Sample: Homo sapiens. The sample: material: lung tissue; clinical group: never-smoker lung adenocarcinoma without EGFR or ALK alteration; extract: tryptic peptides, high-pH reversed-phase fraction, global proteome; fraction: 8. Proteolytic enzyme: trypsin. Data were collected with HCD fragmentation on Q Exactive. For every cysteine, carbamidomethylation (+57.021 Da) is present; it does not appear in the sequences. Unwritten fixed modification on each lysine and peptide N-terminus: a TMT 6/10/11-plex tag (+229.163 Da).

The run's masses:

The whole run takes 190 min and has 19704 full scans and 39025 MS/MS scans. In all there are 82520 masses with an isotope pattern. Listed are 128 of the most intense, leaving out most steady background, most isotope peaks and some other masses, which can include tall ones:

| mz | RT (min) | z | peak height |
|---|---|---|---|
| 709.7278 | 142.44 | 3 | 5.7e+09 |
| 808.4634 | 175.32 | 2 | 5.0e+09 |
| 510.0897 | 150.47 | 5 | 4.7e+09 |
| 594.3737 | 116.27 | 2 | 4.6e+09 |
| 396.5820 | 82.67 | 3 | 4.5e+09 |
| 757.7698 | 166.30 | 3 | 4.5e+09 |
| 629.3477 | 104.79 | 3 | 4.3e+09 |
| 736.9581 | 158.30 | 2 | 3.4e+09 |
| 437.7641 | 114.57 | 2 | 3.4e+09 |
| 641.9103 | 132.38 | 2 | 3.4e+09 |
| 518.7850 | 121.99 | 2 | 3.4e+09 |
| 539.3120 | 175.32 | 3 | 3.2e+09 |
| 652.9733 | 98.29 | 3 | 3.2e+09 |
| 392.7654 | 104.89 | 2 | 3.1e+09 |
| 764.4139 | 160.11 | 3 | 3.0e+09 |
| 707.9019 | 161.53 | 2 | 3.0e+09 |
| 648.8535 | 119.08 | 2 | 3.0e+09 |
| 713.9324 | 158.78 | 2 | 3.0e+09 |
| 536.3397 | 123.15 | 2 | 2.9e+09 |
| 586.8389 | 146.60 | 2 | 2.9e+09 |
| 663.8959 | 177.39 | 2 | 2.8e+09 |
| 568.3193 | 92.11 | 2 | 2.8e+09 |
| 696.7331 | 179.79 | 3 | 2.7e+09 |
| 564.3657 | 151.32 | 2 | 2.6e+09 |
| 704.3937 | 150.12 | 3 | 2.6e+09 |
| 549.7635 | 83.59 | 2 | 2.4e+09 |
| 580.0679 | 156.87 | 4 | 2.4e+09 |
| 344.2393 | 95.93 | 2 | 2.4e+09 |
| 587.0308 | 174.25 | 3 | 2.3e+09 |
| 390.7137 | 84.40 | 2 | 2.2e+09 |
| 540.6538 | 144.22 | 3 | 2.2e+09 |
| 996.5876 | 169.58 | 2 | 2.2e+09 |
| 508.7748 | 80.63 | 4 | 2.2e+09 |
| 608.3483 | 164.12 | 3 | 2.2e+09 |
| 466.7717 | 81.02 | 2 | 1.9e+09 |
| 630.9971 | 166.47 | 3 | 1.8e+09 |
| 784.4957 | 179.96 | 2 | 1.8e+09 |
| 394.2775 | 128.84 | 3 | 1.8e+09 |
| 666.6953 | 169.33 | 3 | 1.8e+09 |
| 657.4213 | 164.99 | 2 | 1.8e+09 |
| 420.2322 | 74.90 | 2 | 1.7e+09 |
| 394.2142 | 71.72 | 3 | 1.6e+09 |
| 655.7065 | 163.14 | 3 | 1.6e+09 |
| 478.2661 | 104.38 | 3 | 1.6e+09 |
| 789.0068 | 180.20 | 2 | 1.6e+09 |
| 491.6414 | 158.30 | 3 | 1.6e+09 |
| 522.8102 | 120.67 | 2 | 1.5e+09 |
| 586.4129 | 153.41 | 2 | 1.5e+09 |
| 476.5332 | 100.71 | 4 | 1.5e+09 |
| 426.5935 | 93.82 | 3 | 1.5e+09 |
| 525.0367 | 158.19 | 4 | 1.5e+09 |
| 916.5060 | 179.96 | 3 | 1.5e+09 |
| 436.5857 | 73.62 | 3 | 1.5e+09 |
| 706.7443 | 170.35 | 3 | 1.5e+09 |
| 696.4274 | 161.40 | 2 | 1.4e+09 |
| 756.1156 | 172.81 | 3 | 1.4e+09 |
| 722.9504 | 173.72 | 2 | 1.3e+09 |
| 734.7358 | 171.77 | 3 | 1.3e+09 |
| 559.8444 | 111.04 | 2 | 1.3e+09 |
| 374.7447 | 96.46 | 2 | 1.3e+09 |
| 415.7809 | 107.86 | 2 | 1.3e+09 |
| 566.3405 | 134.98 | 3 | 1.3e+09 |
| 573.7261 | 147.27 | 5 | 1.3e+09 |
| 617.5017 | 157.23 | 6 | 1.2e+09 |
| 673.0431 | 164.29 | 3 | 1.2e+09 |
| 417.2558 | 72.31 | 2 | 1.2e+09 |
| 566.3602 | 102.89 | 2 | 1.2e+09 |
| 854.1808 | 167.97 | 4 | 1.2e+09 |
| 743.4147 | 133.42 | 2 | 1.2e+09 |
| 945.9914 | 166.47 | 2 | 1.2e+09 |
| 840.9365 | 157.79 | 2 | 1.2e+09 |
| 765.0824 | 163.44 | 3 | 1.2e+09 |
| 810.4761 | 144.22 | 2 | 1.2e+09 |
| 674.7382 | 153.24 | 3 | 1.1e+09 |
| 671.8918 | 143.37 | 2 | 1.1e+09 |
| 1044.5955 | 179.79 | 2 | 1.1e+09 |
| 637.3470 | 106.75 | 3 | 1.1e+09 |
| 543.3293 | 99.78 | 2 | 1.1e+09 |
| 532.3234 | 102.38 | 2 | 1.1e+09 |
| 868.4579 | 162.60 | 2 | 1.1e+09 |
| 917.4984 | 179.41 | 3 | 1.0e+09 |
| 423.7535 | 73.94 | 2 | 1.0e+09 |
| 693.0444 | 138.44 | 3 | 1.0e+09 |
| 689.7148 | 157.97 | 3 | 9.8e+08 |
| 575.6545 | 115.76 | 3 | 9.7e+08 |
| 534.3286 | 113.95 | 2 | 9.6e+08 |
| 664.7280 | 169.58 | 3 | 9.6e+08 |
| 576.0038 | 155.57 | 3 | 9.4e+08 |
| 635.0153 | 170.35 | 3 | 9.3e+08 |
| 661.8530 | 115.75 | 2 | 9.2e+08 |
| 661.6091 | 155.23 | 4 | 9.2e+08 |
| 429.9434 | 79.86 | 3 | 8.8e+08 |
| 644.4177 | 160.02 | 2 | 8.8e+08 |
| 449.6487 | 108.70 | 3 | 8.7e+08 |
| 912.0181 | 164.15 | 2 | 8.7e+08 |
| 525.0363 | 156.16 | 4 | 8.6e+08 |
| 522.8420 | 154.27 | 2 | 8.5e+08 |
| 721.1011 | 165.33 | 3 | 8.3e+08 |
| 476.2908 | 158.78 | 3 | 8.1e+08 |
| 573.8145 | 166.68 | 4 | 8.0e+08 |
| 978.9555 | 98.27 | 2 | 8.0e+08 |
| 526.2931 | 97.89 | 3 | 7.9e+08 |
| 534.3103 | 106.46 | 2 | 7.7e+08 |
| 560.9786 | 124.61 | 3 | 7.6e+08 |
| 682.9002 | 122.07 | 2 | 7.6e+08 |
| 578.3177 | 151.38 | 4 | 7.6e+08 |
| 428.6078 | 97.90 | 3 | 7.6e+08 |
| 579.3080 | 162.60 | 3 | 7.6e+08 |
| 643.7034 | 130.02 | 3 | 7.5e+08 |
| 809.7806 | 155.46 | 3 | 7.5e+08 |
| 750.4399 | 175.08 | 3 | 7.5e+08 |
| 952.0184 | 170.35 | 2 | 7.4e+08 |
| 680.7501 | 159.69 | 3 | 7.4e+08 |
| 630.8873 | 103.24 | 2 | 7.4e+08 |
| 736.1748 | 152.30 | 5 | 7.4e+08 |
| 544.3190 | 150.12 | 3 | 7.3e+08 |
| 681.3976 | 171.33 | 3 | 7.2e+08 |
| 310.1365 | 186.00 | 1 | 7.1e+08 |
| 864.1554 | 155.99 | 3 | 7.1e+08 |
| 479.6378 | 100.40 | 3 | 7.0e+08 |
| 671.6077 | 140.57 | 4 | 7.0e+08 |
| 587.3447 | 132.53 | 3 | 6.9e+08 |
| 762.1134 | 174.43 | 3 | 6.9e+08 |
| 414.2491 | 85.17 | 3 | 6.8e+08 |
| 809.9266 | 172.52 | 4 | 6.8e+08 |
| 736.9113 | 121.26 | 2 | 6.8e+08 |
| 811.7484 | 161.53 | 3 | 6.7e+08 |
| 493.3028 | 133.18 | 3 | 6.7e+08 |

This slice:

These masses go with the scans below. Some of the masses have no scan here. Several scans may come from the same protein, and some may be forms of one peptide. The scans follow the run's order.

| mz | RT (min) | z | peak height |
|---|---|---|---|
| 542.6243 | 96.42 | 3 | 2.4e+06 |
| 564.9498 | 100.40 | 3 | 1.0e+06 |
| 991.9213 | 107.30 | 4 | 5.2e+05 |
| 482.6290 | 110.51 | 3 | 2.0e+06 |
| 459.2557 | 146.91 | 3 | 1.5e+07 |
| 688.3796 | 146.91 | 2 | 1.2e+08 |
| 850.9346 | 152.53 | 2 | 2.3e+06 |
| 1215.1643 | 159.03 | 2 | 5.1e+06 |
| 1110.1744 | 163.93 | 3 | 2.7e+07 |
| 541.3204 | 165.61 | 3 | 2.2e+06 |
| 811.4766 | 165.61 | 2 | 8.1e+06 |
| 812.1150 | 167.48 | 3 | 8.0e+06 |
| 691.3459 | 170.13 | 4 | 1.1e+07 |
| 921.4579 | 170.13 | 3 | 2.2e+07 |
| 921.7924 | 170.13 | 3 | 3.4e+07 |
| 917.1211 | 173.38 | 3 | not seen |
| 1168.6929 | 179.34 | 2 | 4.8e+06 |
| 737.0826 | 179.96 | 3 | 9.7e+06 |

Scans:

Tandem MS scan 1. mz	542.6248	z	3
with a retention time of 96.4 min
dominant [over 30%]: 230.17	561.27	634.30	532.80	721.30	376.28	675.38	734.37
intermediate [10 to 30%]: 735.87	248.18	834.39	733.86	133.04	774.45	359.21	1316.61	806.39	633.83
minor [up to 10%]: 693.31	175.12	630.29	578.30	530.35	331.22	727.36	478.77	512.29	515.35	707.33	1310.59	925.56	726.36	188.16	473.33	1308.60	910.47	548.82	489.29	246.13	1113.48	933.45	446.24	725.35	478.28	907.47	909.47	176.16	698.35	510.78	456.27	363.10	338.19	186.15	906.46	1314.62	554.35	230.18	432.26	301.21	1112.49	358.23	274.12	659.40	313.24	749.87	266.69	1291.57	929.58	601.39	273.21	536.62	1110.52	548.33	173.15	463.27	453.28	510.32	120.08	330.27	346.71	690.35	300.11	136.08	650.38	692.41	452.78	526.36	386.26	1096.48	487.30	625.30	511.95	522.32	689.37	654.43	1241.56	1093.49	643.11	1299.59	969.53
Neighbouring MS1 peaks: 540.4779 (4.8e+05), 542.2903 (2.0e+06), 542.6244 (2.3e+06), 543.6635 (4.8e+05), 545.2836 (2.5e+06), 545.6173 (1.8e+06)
Peaks accounted for: immonium C(cam) at 133.04; cleaved tag at 230.17; y2^2 at 266.69; a1 at 331.22; y3-17^2 at 338.19; y3^2 at 346.71; b1 at 359.21; int(SDC) at 363.10; y1 at 376.28; b2 at 446.24; y5^2 at 452.78; y5^2 isotope at 453.28; y2-17 at 515.35; y6^2 at 532.80; precursor-17^3 at 536.62; b3 at 561.27; b8^2 at 625.30; y8^2 at 633.83; y3-17 at 675.38; y3 at 692.41; a4 at 693.31; b4 at 721.30; y4-17 at 774.45; a5 at 806.39; b5 at 834.39; b6 at 933.45; b7 at 1093.49
Sequences that fit:
1) ESDCLVCRK picked at isotope +1 (prob. 0.99)
From: Epidermal growth factor receptor (EGFR, P00533)

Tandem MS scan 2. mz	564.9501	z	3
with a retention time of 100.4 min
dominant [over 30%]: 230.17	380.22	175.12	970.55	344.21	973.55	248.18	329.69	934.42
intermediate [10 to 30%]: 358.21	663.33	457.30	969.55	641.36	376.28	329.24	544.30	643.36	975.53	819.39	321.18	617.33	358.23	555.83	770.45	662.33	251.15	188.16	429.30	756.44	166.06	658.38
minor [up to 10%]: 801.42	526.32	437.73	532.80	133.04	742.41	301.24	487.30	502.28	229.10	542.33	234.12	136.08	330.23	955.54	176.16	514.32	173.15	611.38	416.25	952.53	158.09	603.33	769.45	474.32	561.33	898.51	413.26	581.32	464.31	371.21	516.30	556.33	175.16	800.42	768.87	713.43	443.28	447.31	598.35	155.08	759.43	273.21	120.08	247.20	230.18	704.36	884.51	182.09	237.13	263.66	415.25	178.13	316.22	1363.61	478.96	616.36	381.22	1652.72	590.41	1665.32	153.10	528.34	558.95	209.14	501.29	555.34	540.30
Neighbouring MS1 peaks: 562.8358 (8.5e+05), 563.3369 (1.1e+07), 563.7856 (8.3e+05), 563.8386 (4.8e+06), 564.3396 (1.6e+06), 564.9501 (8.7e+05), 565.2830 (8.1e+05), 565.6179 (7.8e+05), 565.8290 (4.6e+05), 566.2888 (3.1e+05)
Peaks accounted for: immonium C(cam) at 133.04; y1-17 at 158.09; y1 at 175.12; cleaved tag at 230.17; a1 at 316.22; y5-17^2 at 321.18; y5^2 at 329.69; b1 at 344.21; y6-18^2 at 371.21; y6^2 at 380.22; y3-17 at 413.26; a2 at 429.30; y7^2 at 437.73; b2 at 457.30; y4-17 at 544.30; precursor-18^3 at 558.95; y4 at 561.33; b3 at 617.33; y5-17 at 641.36; y5 at 658.38; b4 at 704.36; y6-17 at 742.41; y6 at 759.43; b5 at 819.39; b6 at 934.42
Sequences that fit:
1) NLCSDDTPMVRR (prob. 0.99)
From: Serine/threonine-protein phosphatase 2A 65 kDa regulatory subunit A alpha isoform (PPP2R1A, P30153)
Probable second peptide in the scan: VNAELQAR (2+, m/z 565.33): b2 at 443.28; y4 at 487.30; b3 at 514.32; b4 at 643.36; b5 at 756.44; y7 at 801.42; b6 at 884.51; b7 at 955.54

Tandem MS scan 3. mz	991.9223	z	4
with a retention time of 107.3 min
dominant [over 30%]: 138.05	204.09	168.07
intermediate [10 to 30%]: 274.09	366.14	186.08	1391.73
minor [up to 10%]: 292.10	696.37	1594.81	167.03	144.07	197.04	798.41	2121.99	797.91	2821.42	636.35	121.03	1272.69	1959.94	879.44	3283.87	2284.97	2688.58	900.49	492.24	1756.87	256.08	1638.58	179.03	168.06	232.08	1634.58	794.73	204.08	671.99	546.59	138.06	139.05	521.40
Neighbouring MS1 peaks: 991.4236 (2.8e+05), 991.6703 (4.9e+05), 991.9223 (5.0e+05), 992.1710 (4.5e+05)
Peaks accounted for: no ion series assigned
Sequences that fit: none found

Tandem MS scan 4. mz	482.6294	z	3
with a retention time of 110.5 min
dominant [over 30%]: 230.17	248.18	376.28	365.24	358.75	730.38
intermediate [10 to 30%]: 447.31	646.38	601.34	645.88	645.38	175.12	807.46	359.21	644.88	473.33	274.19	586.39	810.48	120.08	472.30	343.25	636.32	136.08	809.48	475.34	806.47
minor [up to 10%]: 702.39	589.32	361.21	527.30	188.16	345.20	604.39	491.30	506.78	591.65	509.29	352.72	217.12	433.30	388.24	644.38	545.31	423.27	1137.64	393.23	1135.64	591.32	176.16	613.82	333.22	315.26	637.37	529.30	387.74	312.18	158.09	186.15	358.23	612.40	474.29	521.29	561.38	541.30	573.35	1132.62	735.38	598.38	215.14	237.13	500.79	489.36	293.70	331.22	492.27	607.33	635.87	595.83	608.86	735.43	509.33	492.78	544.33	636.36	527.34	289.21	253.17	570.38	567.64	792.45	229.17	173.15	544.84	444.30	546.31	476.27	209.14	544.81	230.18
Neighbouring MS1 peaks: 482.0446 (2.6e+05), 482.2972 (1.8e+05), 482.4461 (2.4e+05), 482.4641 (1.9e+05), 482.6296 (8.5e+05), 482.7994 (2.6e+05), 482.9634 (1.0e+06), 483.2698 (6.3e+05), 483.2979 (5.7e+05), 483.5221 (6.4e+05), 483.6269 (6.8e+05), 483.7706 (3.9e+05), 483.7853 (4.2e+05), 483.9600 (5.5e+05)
Peaks accounted for: cleaved tag at 230.17; y3-17^2 at 293.70; a1 at 331.22; y4^2 at 358.75; b1 at 359.21; y1 at 376.28; y5^2 at 423.27; a2 at 444.30; y2 at 447.31; b2 at 472.30; y7^2 at 544.33; a3 at 573.35; y3-17 at 586.39; b3 at 601.34; a4 at 702.39; b4 at 730.38
Sequences that fit:
1) ELEEIRAK (prob. 0.75)
2) none of these (prob. 0.25)
From: U4/U6.U5 tri-snRNP-associated protein 1 (SART1, O43290), if the peptide is right

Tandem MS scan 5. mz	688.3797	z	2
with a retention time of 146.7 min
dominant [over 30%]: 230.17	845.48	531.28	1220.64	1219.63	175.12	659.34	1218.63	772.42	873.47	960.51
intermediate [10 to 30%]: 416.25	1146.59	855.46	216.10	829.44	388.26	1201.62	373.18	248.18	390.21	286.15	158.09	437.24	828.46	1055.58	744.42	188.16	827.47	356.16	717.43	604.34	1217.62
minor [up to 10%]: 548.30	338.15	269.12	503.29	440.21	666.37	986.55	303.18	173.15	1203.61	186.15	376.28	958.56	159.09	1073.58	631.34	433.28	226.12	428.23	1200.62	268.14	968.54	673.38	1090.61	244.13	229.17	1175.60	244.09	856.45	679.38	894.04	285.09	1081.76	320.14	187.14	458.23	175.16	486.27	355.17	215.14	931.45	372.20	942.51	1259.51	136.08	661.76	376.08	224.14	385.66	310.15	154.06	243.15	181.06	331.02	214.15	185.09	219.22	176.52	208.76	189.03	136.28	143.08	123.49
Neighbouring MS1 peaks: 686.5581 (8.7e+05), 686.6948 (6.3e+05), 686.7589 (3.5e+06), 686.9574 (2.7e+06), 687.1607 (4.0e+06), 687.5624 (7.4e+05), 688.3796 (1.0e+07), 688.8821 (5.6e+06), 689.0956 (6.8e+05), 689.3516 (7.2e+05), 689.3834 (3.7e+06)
Peaks accounted for: y1-17 at 158.09; immonium W at 159.09; y1 at 175.12; int(LT-28) at 187.14; int(LT) at 215.14; int(SQ) at 216.10; cleaved tag at 230.17; y4-18^2 at 243.15; int(DQ) at 244.09; y2-17 at 286.15; y2 at 303.18; y3-18 at 372.20; y3-17 at 373.18; a1 at 388.26; y3 at 390.21; b1 at 416.25; int(DQLT) at 458.23; y4-17 at 486.27; y4 at 503.29; b2 at 531.28; y5 at 604.34; a3 at 631.34; b3 at 659.34; precursor-18^2 at 679.38; y6 at 717.43; a4 at 744.42; b4 at 772.42; y7-18 at 827.47; y7-17 at 828.46; y7 at 845.48; b5-18 at 855.46; b5 at 873.47; a6 at 958.56; y8 at 960.51; b6-18 at 968.54; b6 at 986.55; b7-18 at 1055.58; b7 at 1073.58
Sequences that fit:
1) WDQLTLSQR (prob. 0.99)
From: Metalloproteinase inhibitor 3 (TIMP3, P35625)

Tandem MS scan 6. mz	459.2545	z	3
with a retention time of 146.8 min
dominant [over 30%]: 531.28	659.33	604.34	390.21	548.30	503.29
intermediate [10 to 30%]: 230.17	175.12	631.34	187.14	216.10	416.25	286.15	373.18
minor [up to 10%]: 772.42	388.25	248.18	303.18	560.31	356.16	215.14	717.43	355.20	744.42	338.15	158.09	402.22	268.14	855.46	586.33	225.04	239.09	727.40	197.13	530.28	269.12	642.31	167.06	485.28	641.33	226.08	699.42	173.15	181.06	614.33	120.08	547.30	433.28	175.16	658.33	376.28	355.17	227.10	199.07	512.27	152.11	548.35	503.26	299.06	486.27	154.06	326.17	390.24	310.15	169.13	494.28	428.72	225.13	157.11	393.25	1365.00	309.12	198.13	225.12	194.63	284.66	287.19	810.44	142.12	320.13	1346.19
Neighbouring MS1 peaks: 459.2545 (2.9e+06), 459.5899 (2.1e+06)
The same neutral mass as scan 5, at another charge and at about the same time. The peaks in common include that scan's b3, b4, y1, y2, y3, y4, y5 and y6.
Peaks accounted for: y1-18 at 157.11; y1-17 at 158.09; y1 at 175.12; int(LT-28) at 187.14; int(LT-18) at 197.13; int(LT) at 215.14; int(SQ) at 216.10; cleaved tag at 230.17; y2-17 at 286.15; y2 at 303.18; y3-17 at 373.18; a1 at 388.25; y3 at 390.21; b1 at 416.25; y4-18 at 485.28; y4-17 at 486.27; y4 at 503.29; b2 at 531.28; y5-18 at 586.33; y5 at 604.34; a3 at 631.34; b3-18 at 641.33; b3-17 at 642.31; b3 at 659.33; y6-18 at 699.42; y6 at 717.43; a4 at 744.42; b4 at 772.42; b5-18 at 855.46
Sequences that fit:
1) WDQLTLSQR (prob. 0.99)
From: Metalloproteinase inhibitor 3 (TIMP3, P35625)

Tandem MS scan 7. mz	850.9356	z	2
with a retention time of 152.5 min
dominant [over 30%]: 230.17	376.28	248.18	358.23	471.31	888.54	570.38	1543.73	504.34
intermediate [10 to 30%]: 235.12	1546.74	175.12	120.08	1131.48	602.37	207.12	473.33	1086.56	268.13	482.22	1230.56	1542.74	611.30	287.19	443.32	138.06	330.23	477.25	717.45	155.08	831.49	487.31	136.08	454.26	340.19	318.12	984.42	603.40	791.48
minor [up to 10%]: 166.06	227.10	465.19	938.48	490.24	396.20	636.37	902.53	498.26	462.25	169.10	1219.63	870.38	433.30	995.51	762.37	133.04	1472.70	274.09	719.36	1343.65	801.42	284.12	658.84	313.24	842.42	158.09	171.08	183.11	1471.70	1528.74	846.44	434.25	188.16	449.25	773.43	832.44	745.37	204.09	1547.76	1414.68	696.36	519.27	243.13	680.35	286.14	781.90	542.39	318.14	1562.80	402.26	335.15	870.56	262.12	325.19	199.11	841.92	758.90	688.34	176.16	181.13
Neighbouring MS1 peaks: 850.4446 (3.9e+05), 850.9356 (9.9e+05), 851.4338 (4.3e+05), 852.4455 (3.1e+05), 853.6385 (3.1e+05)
Peaks accounted for: immonium F at 120.08; immonium C(cam) at 133.04; y1-17 at 158.09; y1 at 175.12; cleaved tag at 230.17; b1 at 287.19; y2-17 at 318.12; a2 at 330.23; y2 at 335.15; b2 at 358.23; a3 at 443.32; y3-17 at 465.19; b3 at 471.31; y3 at 482.22; a4 at 542.39; b4 at 570.38; b5 at 717.45; b6 at 831.49; precursor-17^2 at 842.42; y7 at 870.38; b7 at 902.53; y8 at 984.42; y9 at 1131.48; y10 at 1230.56; y11 at 1343.65; y12 at 1414.68
Sequences that fit:
1) GAIVFNATSEFCR (prob. 0.99)
From: U4/U6.U5 tri-snRNP-associated protein 1 (SART1, O43290)

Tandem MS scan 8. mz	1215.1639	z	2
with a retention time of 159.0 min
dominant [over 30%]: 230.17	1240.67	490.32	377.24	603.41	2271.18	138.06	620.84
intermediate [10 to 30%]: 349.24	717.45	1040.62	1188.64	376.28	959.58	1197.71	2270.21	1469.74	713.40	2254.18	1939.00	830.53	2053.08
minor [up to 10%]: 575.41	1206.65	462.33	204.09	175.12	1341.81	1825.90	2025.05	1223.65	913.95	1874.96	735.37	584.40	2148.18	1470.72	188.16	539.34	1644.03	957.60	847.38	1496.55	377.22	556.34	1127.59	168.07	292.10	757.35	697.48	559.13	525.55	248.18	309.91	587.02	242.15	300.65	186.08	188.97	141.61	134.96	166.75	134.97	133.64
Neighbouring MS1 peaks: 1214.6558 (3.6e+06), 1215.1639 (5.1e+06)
Peaks accounted for: cleaved tag at 230.17; a1 at 349.24; y1 at 376.28; b1 at 377.24; a2 at 462.33; b2 at 490.32; y2 at 539.34; a3 at 575.41; b3 at 603.41; y8^2 at 620.84; y4 at 713.40; b4 at 717.45; y11^2 at 735.37; b5 at 830.53; b6 at 959.58; y7 at 1127.59; b9 at 1188.64; y8-17 at 1223.65; y8 at 1240.67; y11 at 1469.74; y14 at 1825.90; y15 at 1939.00
Sequences that fit:
1) FLINLEGGDIREESSYK picked at isotope +1 (prob. 0.99)
From: Isoleucine--tRNA ligase, mitochondrial (IARS2, Q9NSE4)

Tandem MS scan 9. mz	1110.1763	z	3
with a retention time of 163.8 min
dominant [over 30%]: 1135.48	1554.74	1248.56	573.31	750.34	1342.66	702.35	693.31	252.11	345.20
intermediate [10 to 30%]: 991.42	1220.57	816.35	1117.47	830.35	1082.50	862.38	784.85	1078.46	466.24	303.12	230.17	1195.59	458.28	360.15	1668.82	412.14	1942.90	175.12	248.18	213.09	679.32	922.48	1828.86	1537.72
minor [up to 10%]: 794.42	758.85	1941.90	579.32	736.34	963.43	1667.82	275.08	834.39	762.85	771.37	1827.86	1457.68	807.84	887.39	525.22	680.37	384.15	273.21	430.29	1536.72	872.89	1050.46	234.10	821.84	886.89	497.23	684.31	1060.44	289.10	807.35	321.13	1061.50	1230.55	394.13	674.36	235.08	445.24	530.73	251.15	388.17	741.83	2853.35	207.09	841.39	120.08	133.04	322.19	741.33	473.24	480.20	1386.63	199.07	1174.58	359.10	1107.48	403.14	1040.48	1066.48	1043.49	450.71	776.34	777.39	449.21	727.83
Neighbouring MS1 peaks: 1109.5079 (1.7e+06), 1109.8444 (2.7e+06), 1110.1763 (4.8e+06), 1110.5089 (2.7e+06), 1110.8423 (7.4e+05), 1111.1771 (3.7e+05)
Peaks accounted for: immonium F at 120.08; immonium C(cam) at 133.04; y1 at 175.12; int(PD) at 213.09; cleaved tag at 230.17; int(IH) at 251.15; int(HN) at 252.11; int(NC) at 275.08; int(CQ) at 289.10; y2 at 322.19; b1 at 345.20; int(PDF) at 360.15; int(NCL) at 388.17; int(CQN) at 403.14; int(HNC) at 412.14; a2 at 430.29; y4-17 at 449.21; b2 at 458.28; y4 at 466.24; int(LPDF) at 473.24; int(IHNC) at 525.22; b3 at 573.31; y5 at 579.32; a4 at 674.36; y6 at 680.37; b10-18^2 at 684.31; b10^2 at 693.31; b4 at 702.35; b11-18^2 at 741.33; b11-17^2 at 741.83; b11^2 at 750.34; y7-17 at 777.39; y7 at 794.42; b12-17^2 at 821.84; b12^2 at 830.35; a5 at 834.39; b5 at 862.38; b13^2 at 886.89; b13^2 isotope at 887.39; y8 at 922.48; a6 at 963.43; b6 at 991.42; a7 at 1050.46; b7-18 at 1060.44; b7 at 1078.46; y9 at 1082.50; a8 at 1107.48; b8-18 at 1117.47; b8 at 1135.48; y10 at 1195.59; a9 at 1220.57; b9-18 at 1230.55; b9 at 1248.56; y11 at 1342.66; y12 at 1457.68; y13-18 at 1536.72; y13-17 at 1537.72; y13 at 1554.74; y14 at 1667.82; y14 isotope at 1668.82; y15 at 1827.86; y15 isotope at 1828.86; y16 at 1941.90; y16 isotope at 1942.90
Sequences that fit:
1) DIDECESGIHNCLPDFICQNTLGSFR picked at isotope +2 (prob. 0.99)
From: Fibulin-1 (FBLN1, P23142)

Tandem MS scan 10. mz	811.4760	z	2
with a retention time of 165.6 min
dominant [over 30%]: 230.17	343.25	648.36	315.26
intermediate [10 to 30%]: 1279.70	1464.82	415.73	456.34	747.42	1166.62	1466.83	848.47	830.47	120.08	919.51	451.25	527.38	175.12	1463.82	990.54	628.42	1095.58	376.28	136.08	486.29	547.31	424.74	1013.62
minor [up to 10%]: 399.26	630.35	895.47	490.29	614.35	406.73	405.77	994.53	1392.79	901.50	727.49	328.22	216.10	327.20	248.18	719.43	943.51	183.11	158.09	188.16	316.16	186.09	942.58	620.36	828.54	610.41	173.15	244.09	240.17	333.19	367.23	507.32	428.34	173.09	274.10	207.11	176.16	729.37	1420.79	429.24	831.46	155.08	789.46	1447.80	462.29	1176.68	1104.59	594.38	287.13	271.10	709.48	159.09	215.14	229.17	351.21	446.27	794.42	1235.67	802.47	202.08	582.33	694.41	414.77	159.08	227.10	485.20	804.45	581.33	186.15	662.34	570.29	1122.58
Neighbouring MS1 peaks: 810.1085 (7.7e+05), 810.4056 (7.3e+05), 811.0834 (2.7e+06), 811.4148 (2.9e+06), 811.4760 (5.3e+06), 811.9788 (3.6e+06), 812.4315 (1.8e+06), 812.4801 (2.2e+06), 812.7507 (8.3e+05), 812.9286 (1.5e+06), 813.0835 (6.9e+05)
Peaks accounted for: immonium Y at 136.08; y1-17 at 158.09; y1 at 175.12; cleaved tag at 230.17; int(TNA) at 287.13; a1 at 315.26; y3-17 at 316.16; y3 at 333.19; b1 at 343.25; a2 at 428.34; y4-17 at 429.24; y4 at 446.27; b2 at 456.34; b3 at 527.38; b4-18 at 610.41; b4 at 628.42; b5-18 at 709.48; b5 at 727.49; y7 at 794.42; precursor-18^2 at 802.47; b6 at 828.54; y8 at 895.47; b7 at 942.58; y9 at 994.53; b8 at 1013.62; y10 at 1095.58; y11 at 1166.62; b9 at 1176.68; y12 at 1279.70
Sequences that fit:
1) LLATVTNAYLGTR (prob. 0.99)
From: Protein-glucosylgalactosylhydroxylysine glucosidase (PGGHG, Q32M88)

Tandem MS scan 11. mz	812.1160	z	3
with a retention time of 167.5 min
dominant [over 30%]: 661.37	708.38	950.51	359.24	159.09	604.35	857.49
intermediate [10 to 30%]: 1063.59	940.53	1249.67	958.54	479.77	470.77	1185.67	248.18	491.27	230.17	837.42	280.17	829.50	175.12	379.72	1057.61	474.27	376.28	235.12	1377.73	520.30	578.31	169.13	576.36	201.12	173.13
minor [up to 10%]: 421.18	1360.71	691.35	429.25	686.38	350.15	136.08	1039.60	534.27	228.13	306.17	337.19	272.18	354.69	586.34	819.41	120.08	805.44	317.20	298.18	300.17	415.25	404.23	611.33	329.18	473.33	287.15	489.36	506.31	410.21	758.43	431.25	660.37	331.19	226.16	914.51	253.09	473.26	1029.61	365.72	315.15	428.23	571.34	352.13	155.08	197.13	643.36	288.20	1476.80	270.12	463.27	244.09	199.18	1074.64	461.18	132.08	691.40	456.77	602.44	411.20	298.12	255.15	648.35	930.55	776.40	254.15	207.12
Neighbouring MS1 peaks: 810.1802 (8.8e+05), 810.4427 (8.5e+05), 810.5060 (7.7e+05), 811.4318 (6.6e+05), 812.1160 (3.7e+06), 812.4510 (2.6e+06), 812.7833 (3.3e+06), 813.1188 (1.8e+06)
Peaks accounted for: int(GP) at 155.08; immonium W at 159.09; int(PV-28) at 169.13; int(SL-28) at 173.13; y1 at 175.12; int(PV) at 197.13; int(SL) at 201.12; int(PH-28) at 207.12; int(VQ) at 228.13; cleaved tag at 230.17; int(PH) at 235.12; int(HD) at 253.09; int(GPV) at 254.15; int(WL-28) at 272.18; int(PVT-18) at 280.17; int(QW-28) at 287.15; y2 at 288.20; int(PVT) at 298.18; int(WL) at 300.17; y5^2 at 306.17; int(QW) at 315.15; b1 at 317.20; int(TVQ) at 329.18; int(PHD) at 350.15; y6^2 at 354.69; y3 at 359.24; b2 at 404.23; y7-18^2 at 410.21; int(PHDA) at 421.18; int(QWL) at 428.23; a3 at 463.27; b3-18 at 473.26; y4 at 474.27; b3 at 491.27; int(PHDAI) at 534.27; a4 at 576.36; b4-18 at 586.34; b4 at 604.35; y5 at 611.33; b5-18 at 643.36; b5 at 661.37; y6-17 at 691.35; y6 at 708.38; b6 at 758.43; y7-18 at 819.41; a7 at 829.50; y7 at 837.42; b7 at 857.49; a8 at 930.55; b8-18 at 940.53; y8 at 950.51; b8 at 958.54; a9 at 1029.61; b9-18 at 1039.60; b9 at 1057.61; y9 at 1063.59; b10 at 1185.67; y10 at 1249.67; y11-17 at 1360.71; y11 at 1377.73; y12 at 1476.80
Sequences that fit:
1) SSSLGPVTVQWLLEPHDAIR (prob. 0.99)
From: Mucin-4 (MUC4, Q99102)

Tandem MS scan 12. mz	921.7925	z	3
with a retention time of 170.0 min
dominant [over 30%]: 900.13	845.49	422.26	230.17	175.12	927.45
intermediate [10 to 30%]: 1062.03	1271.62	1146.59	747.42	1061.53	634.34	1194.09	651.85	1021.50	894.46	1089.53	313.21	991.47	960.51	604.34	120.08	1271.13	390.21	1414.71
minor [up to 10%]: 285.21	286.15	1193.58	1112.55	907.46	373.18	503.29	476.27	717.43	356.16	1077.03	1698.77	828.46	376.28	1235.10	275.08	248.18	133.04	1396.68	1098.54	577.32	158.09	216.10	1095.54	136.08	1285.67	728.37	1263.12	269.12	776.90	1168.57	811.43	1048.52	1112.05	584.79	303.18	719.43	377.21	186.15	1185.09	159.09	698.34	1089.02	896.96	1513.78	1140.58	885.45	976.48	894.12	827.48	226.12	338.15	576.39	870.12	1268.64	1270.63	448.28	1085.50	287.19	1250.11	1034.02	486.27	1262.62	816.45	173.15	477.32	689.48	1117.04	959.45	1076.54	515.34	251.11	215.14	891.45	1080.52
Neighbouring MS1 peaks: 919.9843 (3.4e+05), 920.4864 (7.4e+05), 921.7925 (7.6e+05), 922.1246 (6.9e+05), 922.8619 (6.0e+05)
Peaks accounted for: immonium F at 120.08; immonium C(cam) at 133.04; immonium Y at 136.08; y1-17 at 158.09; immonium W at 159.09; y1 at 175.12; cleaved tag at 230.17; y2-17 at 286.15; y2 at 303.18; y3-17 at 373.18; b1 at 377.21; y3 at 390.21; b2-64 at 476.27; y4-17 at 486.27; y4 at 503.29; b3-64 at 577.32; y5 at 604.34; b4-64 at 634.34; y10^2 at 651.85; b4 at 698.34; y6 at 717.43; b5-64 at 747.42; b5 at 811.43; y7-18 at 827.48; y7-17 at 828.46; y7 at 845.49; precursor-64^3 at 900.13; b6-64 at 907.46; b13^2 at 959.45; y8 at 960.51; y15^2 at 976.48; b7-64 at 1021.50; y17^2 at 1061.53; y17^2 isotope at 1062.03; b7 at 1085.50; y18^2 at 1112.05; y18^2 isotope at 1112.55; y9 at 1146.59; b8-64 at 1168.57; y19^2 at 1193.58; y19^2 isotope at 1194.09; y10-17 at 1285.67; b10-64 at 1396.68; y11-17 at 1414.71; y12-17 at 1513.78
Sequences that fit:
1) M(ox)YTGLCNFVERWDQLTLSQR picked at isotope +1 (prob. 0.99)
From: Metalloproteinase inhibitor 3 (TIMP3, P35625)

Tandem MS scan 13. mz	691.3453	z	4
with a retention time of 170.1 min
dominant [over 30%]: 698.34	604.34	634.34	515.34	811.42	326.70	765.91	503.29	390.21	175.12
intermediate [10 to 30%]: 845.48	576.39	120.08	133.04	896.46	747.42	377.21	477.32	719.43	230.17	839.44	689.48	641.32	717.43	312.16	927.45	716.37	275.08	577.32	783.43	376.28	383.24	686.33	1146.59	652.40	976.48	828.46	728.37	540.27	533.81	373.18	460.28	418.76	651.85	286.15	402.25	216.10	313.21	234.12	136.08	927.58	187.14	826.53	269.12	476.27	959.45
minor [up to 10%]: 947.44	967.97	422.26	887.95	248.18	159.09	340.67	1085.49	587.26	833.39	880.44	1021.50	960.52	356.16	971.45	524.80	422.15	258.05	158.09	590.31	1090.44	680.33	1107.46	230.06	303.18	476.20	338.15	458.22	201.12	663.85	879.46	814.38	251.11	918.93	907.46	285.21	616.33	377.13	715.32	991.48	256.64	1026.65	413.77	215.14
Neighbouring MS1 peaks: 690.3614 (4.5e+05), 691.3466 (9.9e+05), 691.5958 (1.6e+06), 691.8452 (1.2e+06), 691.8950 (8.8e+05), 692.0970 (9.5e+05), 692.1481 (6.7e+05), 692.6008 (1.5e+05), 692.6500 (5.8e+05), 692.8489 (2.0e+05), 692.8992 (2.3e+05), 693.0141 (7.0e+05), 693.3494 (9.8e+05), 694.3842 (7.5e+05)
Relative to scan 5, this peptide measures about 1386.61 Da heavier. The peaks in common include that scan's y1, y2, y3, y4, y5, y6 and y7.
Peaks accounted for: immonium F at 120.08; immonium C(cam) at 133.04; immonium Y at 136.08; y1-17 at 158.09; immonium W at 159.09; y1 at 175.12; int(LT-28) at 187.14; int(LS) at 201.12; int(LT) at 215.14; int(SQ) at 216.10; cleaved tag at 230.17; int(CN) at 275.08; y2-17 at 286.15; y2 at 303.18; y3-17 at 373.18; b1 at 377.21; y3 at 390.21; int(CNF) at 422.15; int(RWD) at 458.22; b2-64 at 476.27; y4 at 503.29; b2 at 540.27; b3-64 at 577.32; int(ERWD) at 587.26; y5 at 604.34; b4-64 at 634.34; b3 at 641.32; y10^2 at 651.85; b4-18 at 680.33; b4 at 698.34; y11^2 at 716.37; y6 at 717.43; b5-64 at 747.42; y12^2 at 765.91; a5 at 783.43; b5 at 811.42; y7-17 at 828.46; y13^2 at 839.44; y7 at 845.48; y14-17^2 at 887.95; y14^2 at 896.46; b6-64 at 907.46; b13^2 at 959.45; y15-17^2 at 967.97; b6 at 971.45; y15^2 at 976.48; b7-64 at 1021.50; b7 at 1085.49; y9 at 1146.59
Sequences that fit:
1) M(ox)YTGLCNFVERWDQLTLSQR (prob. 0.99)
From: Metalloproteinase inhibitor 3 (TIMP3, P35625)

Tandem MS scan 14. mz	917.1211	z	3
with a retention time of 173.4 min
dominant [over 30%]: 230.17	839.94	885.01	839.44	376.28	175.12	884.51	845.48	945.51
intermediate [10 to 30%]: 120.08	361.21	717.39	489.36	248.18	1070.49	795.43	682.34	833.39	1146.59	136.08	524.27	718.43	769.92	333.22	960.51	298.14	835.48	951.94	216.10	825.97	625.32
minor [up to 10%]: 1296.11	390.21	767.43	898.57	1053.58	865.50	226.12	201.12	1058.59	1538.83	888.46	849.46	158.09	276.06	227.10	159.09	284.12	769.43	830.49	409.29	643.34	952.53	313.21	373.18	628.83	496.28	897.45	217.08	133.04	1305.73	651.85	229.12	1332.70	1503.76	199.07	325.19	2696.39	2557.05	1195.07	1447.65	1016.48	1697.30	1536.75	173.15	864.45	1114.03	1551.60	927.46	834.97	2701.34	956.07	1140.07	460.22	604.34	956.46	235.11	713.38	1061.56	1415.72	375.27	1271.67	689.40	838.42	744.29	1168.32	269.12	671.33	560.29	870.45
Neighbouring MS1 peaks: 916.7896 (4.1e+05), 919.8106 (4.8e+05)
Peaks accounted for: immonium F at 120.08; immonium C(cam) at 133.04; immonium Y at 136.08; y1-17 at 158.09; immonium W at 159.09; y1 at 175.12; cleaved tag at 230.17; a1 at 333.22; b1 at 361.21; y3-17 at 373.18; y3 at 390.21; a2 at 496.28; b2 at 524.27; y5 at 604.34; b3 at 625.32; y10-17^2 at 643.34; y10^2 at 651.85; b4 at 682.34; a5 at 767.43; b5 at 795.43; y13^2 at 839.44; y13^2 isotope at 839.94; y7 at 845.48; b13^2 at 951.94; y8 at 960.51; b7 at 1070.49; b16-18^2 at 1114.03; y9 at 1146.59
Sequences that fit:
1) MYTGLCN(deam)FVERWDQLTLSQR picked at isotope +2 (prob. 0.90)
From: Metalloproteinase inhibitor 3 (TIMP3, P35625)

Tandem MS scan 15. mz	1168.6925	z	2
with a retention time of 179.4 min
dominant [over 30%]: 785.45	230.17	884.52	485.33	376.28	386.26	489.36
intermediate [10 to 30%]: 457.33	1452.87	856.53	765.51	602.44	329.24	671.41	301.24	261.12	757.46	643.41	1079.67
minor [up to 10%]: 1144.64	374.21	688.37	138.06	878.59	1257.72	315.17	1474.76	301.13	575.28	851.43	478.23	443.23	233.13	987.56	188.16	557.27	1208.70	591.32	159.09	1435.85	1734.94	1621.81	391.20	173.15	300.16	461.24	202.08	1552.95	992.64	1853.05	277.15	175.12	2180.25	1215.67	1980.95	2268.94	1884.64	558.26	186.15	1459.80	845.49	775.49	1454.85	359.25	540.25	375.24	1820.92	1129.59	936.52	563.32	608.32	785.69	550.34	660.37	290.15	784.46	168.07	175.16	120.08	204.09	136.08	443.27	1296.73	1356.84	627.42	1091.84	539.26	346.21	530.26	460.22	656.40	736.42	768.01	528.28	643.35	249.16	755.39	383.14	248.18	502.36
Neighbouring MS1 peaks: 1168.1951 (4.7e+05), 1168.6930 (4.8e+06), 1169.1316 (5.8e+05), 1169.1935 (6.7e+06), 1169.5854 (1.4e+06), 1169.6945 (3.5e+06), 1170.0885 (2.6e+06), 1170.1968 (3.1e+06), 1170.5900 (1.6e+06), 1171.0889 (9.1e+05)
Peaks accounted for: immonium Y at 136.08; immonium W at 159.09; int(SN) at 202.08; cleaved tag at 230.17; int(PY-28) at 233.13; int(YI-28) at 249.16; int(PY) at 261.12; int(YI) at 277.15; int(WN) at 301.13; a1 at 301.24; int(ISN) at 315.17; b1 at 329.24; y1-17 at 359.25; int(PYI) at 374.21; y1 at 376.28; b2 at 386.26; int(NIY) at 391.20; a3 at 457.33; int(PYIS) at 461.24; int(YISN) at 478.23; b3 at 485.33; y2 at 489.36; int(PYISN) at 575.28; y3 at 602.44; a4 at 643.41; b4 at 671.41; int(PYISNI) at 688.37; a5 at 757.46; y4 at 765.51; b5 at 785.45; a6 at 856.53; y5 at 878.59; b6 at 884.52; y6 at 992.64; y7 at 1079.67; b8 at 1144.64; b9 at 1257.72; y10-17 at 1435.85; y10 at 1452.87; b13 at 1734.94
Sequences that fit:
1) VGVWNVPYISNIYLIK (prob. 0.99)
From: Procollagen-lysine,2-oxoglutarate 5-dioxygenase 1 (PLOD1, Q02809)

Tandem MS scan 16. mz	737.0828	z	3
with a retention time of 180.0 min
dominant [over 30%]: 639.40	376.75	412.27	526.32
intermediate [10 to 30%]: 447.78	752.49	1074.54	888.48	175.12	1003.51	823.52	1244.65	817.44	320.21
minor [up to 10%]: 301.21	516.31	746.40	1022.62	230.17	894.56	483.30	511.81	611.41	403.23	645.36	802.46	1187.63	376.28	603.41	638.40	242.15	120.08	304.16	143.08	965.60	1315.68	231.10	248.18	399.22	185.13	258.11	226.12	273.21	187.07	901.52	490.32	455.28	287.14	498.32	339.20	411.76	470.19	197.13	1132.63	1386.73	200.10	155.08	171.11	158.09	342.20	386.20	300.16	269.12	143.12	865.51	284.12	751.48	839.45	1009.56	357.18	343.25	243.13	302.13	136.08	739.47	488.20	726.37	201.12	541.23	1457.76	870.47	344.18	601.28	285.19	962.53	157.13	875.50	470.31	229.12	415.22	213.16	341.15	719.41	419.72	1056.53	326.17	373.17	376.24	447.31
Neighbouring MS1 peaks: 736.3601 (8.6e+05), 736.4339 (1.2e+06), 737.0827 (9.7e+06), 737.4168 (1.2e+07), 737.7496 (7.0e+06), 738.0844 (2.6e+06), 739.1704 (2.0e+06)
Peaks accounted for: int(AA) at 143.08; int(GL-28) at 143.12; int(PG) at 155.08; int(AL-28) at 157.13; y1-17 at 158.09; int(GL) at 171.11; y1 at 175.12; int(AL) at 185.13; int(AD) at 187.07; int(AAG) at 200.10; int(VE-28) at 201.12; int(IV) at 213.16; int(PGA) at 226.12; int(VE) at 229.12; cleaved tag at 230.17; int(TE) at 231.10; int(GAL) at 242.15; int(EI) at 243.13; int(ADA) at 258.11; a1 at 273.21; int(ATE-18) at 284.12; y2-17 at 287.14; int(LAD) at 300.16; b1 at 301.21; int(ATE) at 302.13; y2 at 304.16; int(TEI-18) at 326.17; int(PGAL) at 339.20; int(EIV) at 342.20; int(TEI) at 344.18; int(GLAD) at 357.18; int(AATE) at 373.17; y3-17 at 386.20; y3 at 403.23; int(ATEI) at 415.22; b3 at 455.28; a4 at 498.32; y4 at 516.31; b4 at 526.32; a5 at 611.41; b5 at 639.40; y5 at 645.36; y6 at 746.40; b6 at 752.49; y7 at 817.44; b7 at 823.52; y8-18 at 870.47; y8 at 888.48; b8 at 894.56; b9 at 965.60; y9 at 1003.51; b10 at 1022.62; y10-18 at 1056.53; y10 at 1074.54; y11 at 1187.63; y12 at 1244.65; y13 at 1315.68; y14 at 1386.73; y15 at 1457.76
Sequences that fit:
1) APGALLAAAGLADAATEIVER (prob. 0.99)
From: Vacuolar protein sorting-associated protein 51 homolog (VPS51, Q9UID3)

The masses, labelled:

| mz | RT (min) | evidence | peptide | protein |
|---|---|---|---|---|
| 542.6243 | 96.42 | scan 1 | ESDCLVCRK picked at isotope +1 | EGFR |
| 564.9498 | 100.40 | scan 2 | NLCSDDTPMVRR | PPP2R1A |
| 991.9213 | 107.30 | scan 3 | unknown | - |
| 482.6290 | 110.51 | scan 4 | ELEEIRAK (uncertain) | SART1, if the peptide is right |
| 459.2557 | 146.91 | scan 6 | WDQLTLSQR | TIMP3 |
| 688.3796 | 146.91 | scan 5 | WDQLTLSQR | TIMP3 |
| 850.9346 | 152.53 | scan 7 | GAIVFNATSEFCR | SART1 |
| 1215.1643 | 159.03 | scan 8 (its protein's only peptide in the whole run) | FLINLEGGDIREESSYK picked at isotope +1 | IARS2 (rests on one peptide) |
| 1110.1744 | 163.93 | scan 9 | DIDECESGIHNCLPDFICQNTLGSFR picked at isotope +2 | FBLN1 |
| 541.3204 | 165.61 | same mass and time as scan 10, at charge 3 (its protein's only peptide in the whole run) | LLATVTNAYLGTR | PGGHG (rests on one peptide) |
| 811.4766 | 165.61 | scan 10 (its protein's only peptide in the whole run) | LLATVTNAYLGTR | PGGHG (rests on one peptide) |
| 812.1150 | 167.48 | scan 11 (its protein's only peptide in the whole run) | SSSLGPVTVQWLLEPHDAIR | MUC4 (rests on one peptide) |
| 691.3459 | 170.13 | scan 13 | M(ox)YTGLCNFVERWDQLTLSQR | TIMP3 |
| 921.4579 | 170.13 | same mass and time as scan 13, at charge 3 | M(ox)YTGLCNFVERWDQLTLSQR | TIMP3 |
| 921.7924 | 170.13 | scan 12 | M(ox)YTGLCNFVERWDQLTLSQR picked at isotope +1 | TIMP3 |
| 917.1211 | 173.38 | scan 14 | MYTGLCN(deam)FVERWDQLTLSQR picked at isotope +2 | TIMP3 |
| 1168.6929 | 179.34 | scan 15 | VGVWNVPYISNIYLIK | PLOD1 |
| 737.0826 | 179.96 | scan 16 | APGALLAAAGLADAATEIVER | VPS51 |

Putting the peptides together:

- Scans 5, 6, 12, 13 and 14: 2 peptides of Metalloproteinase inhibitor 3 (TIMP3, P35625). These scans cover residues 113-132 of its 211 residues.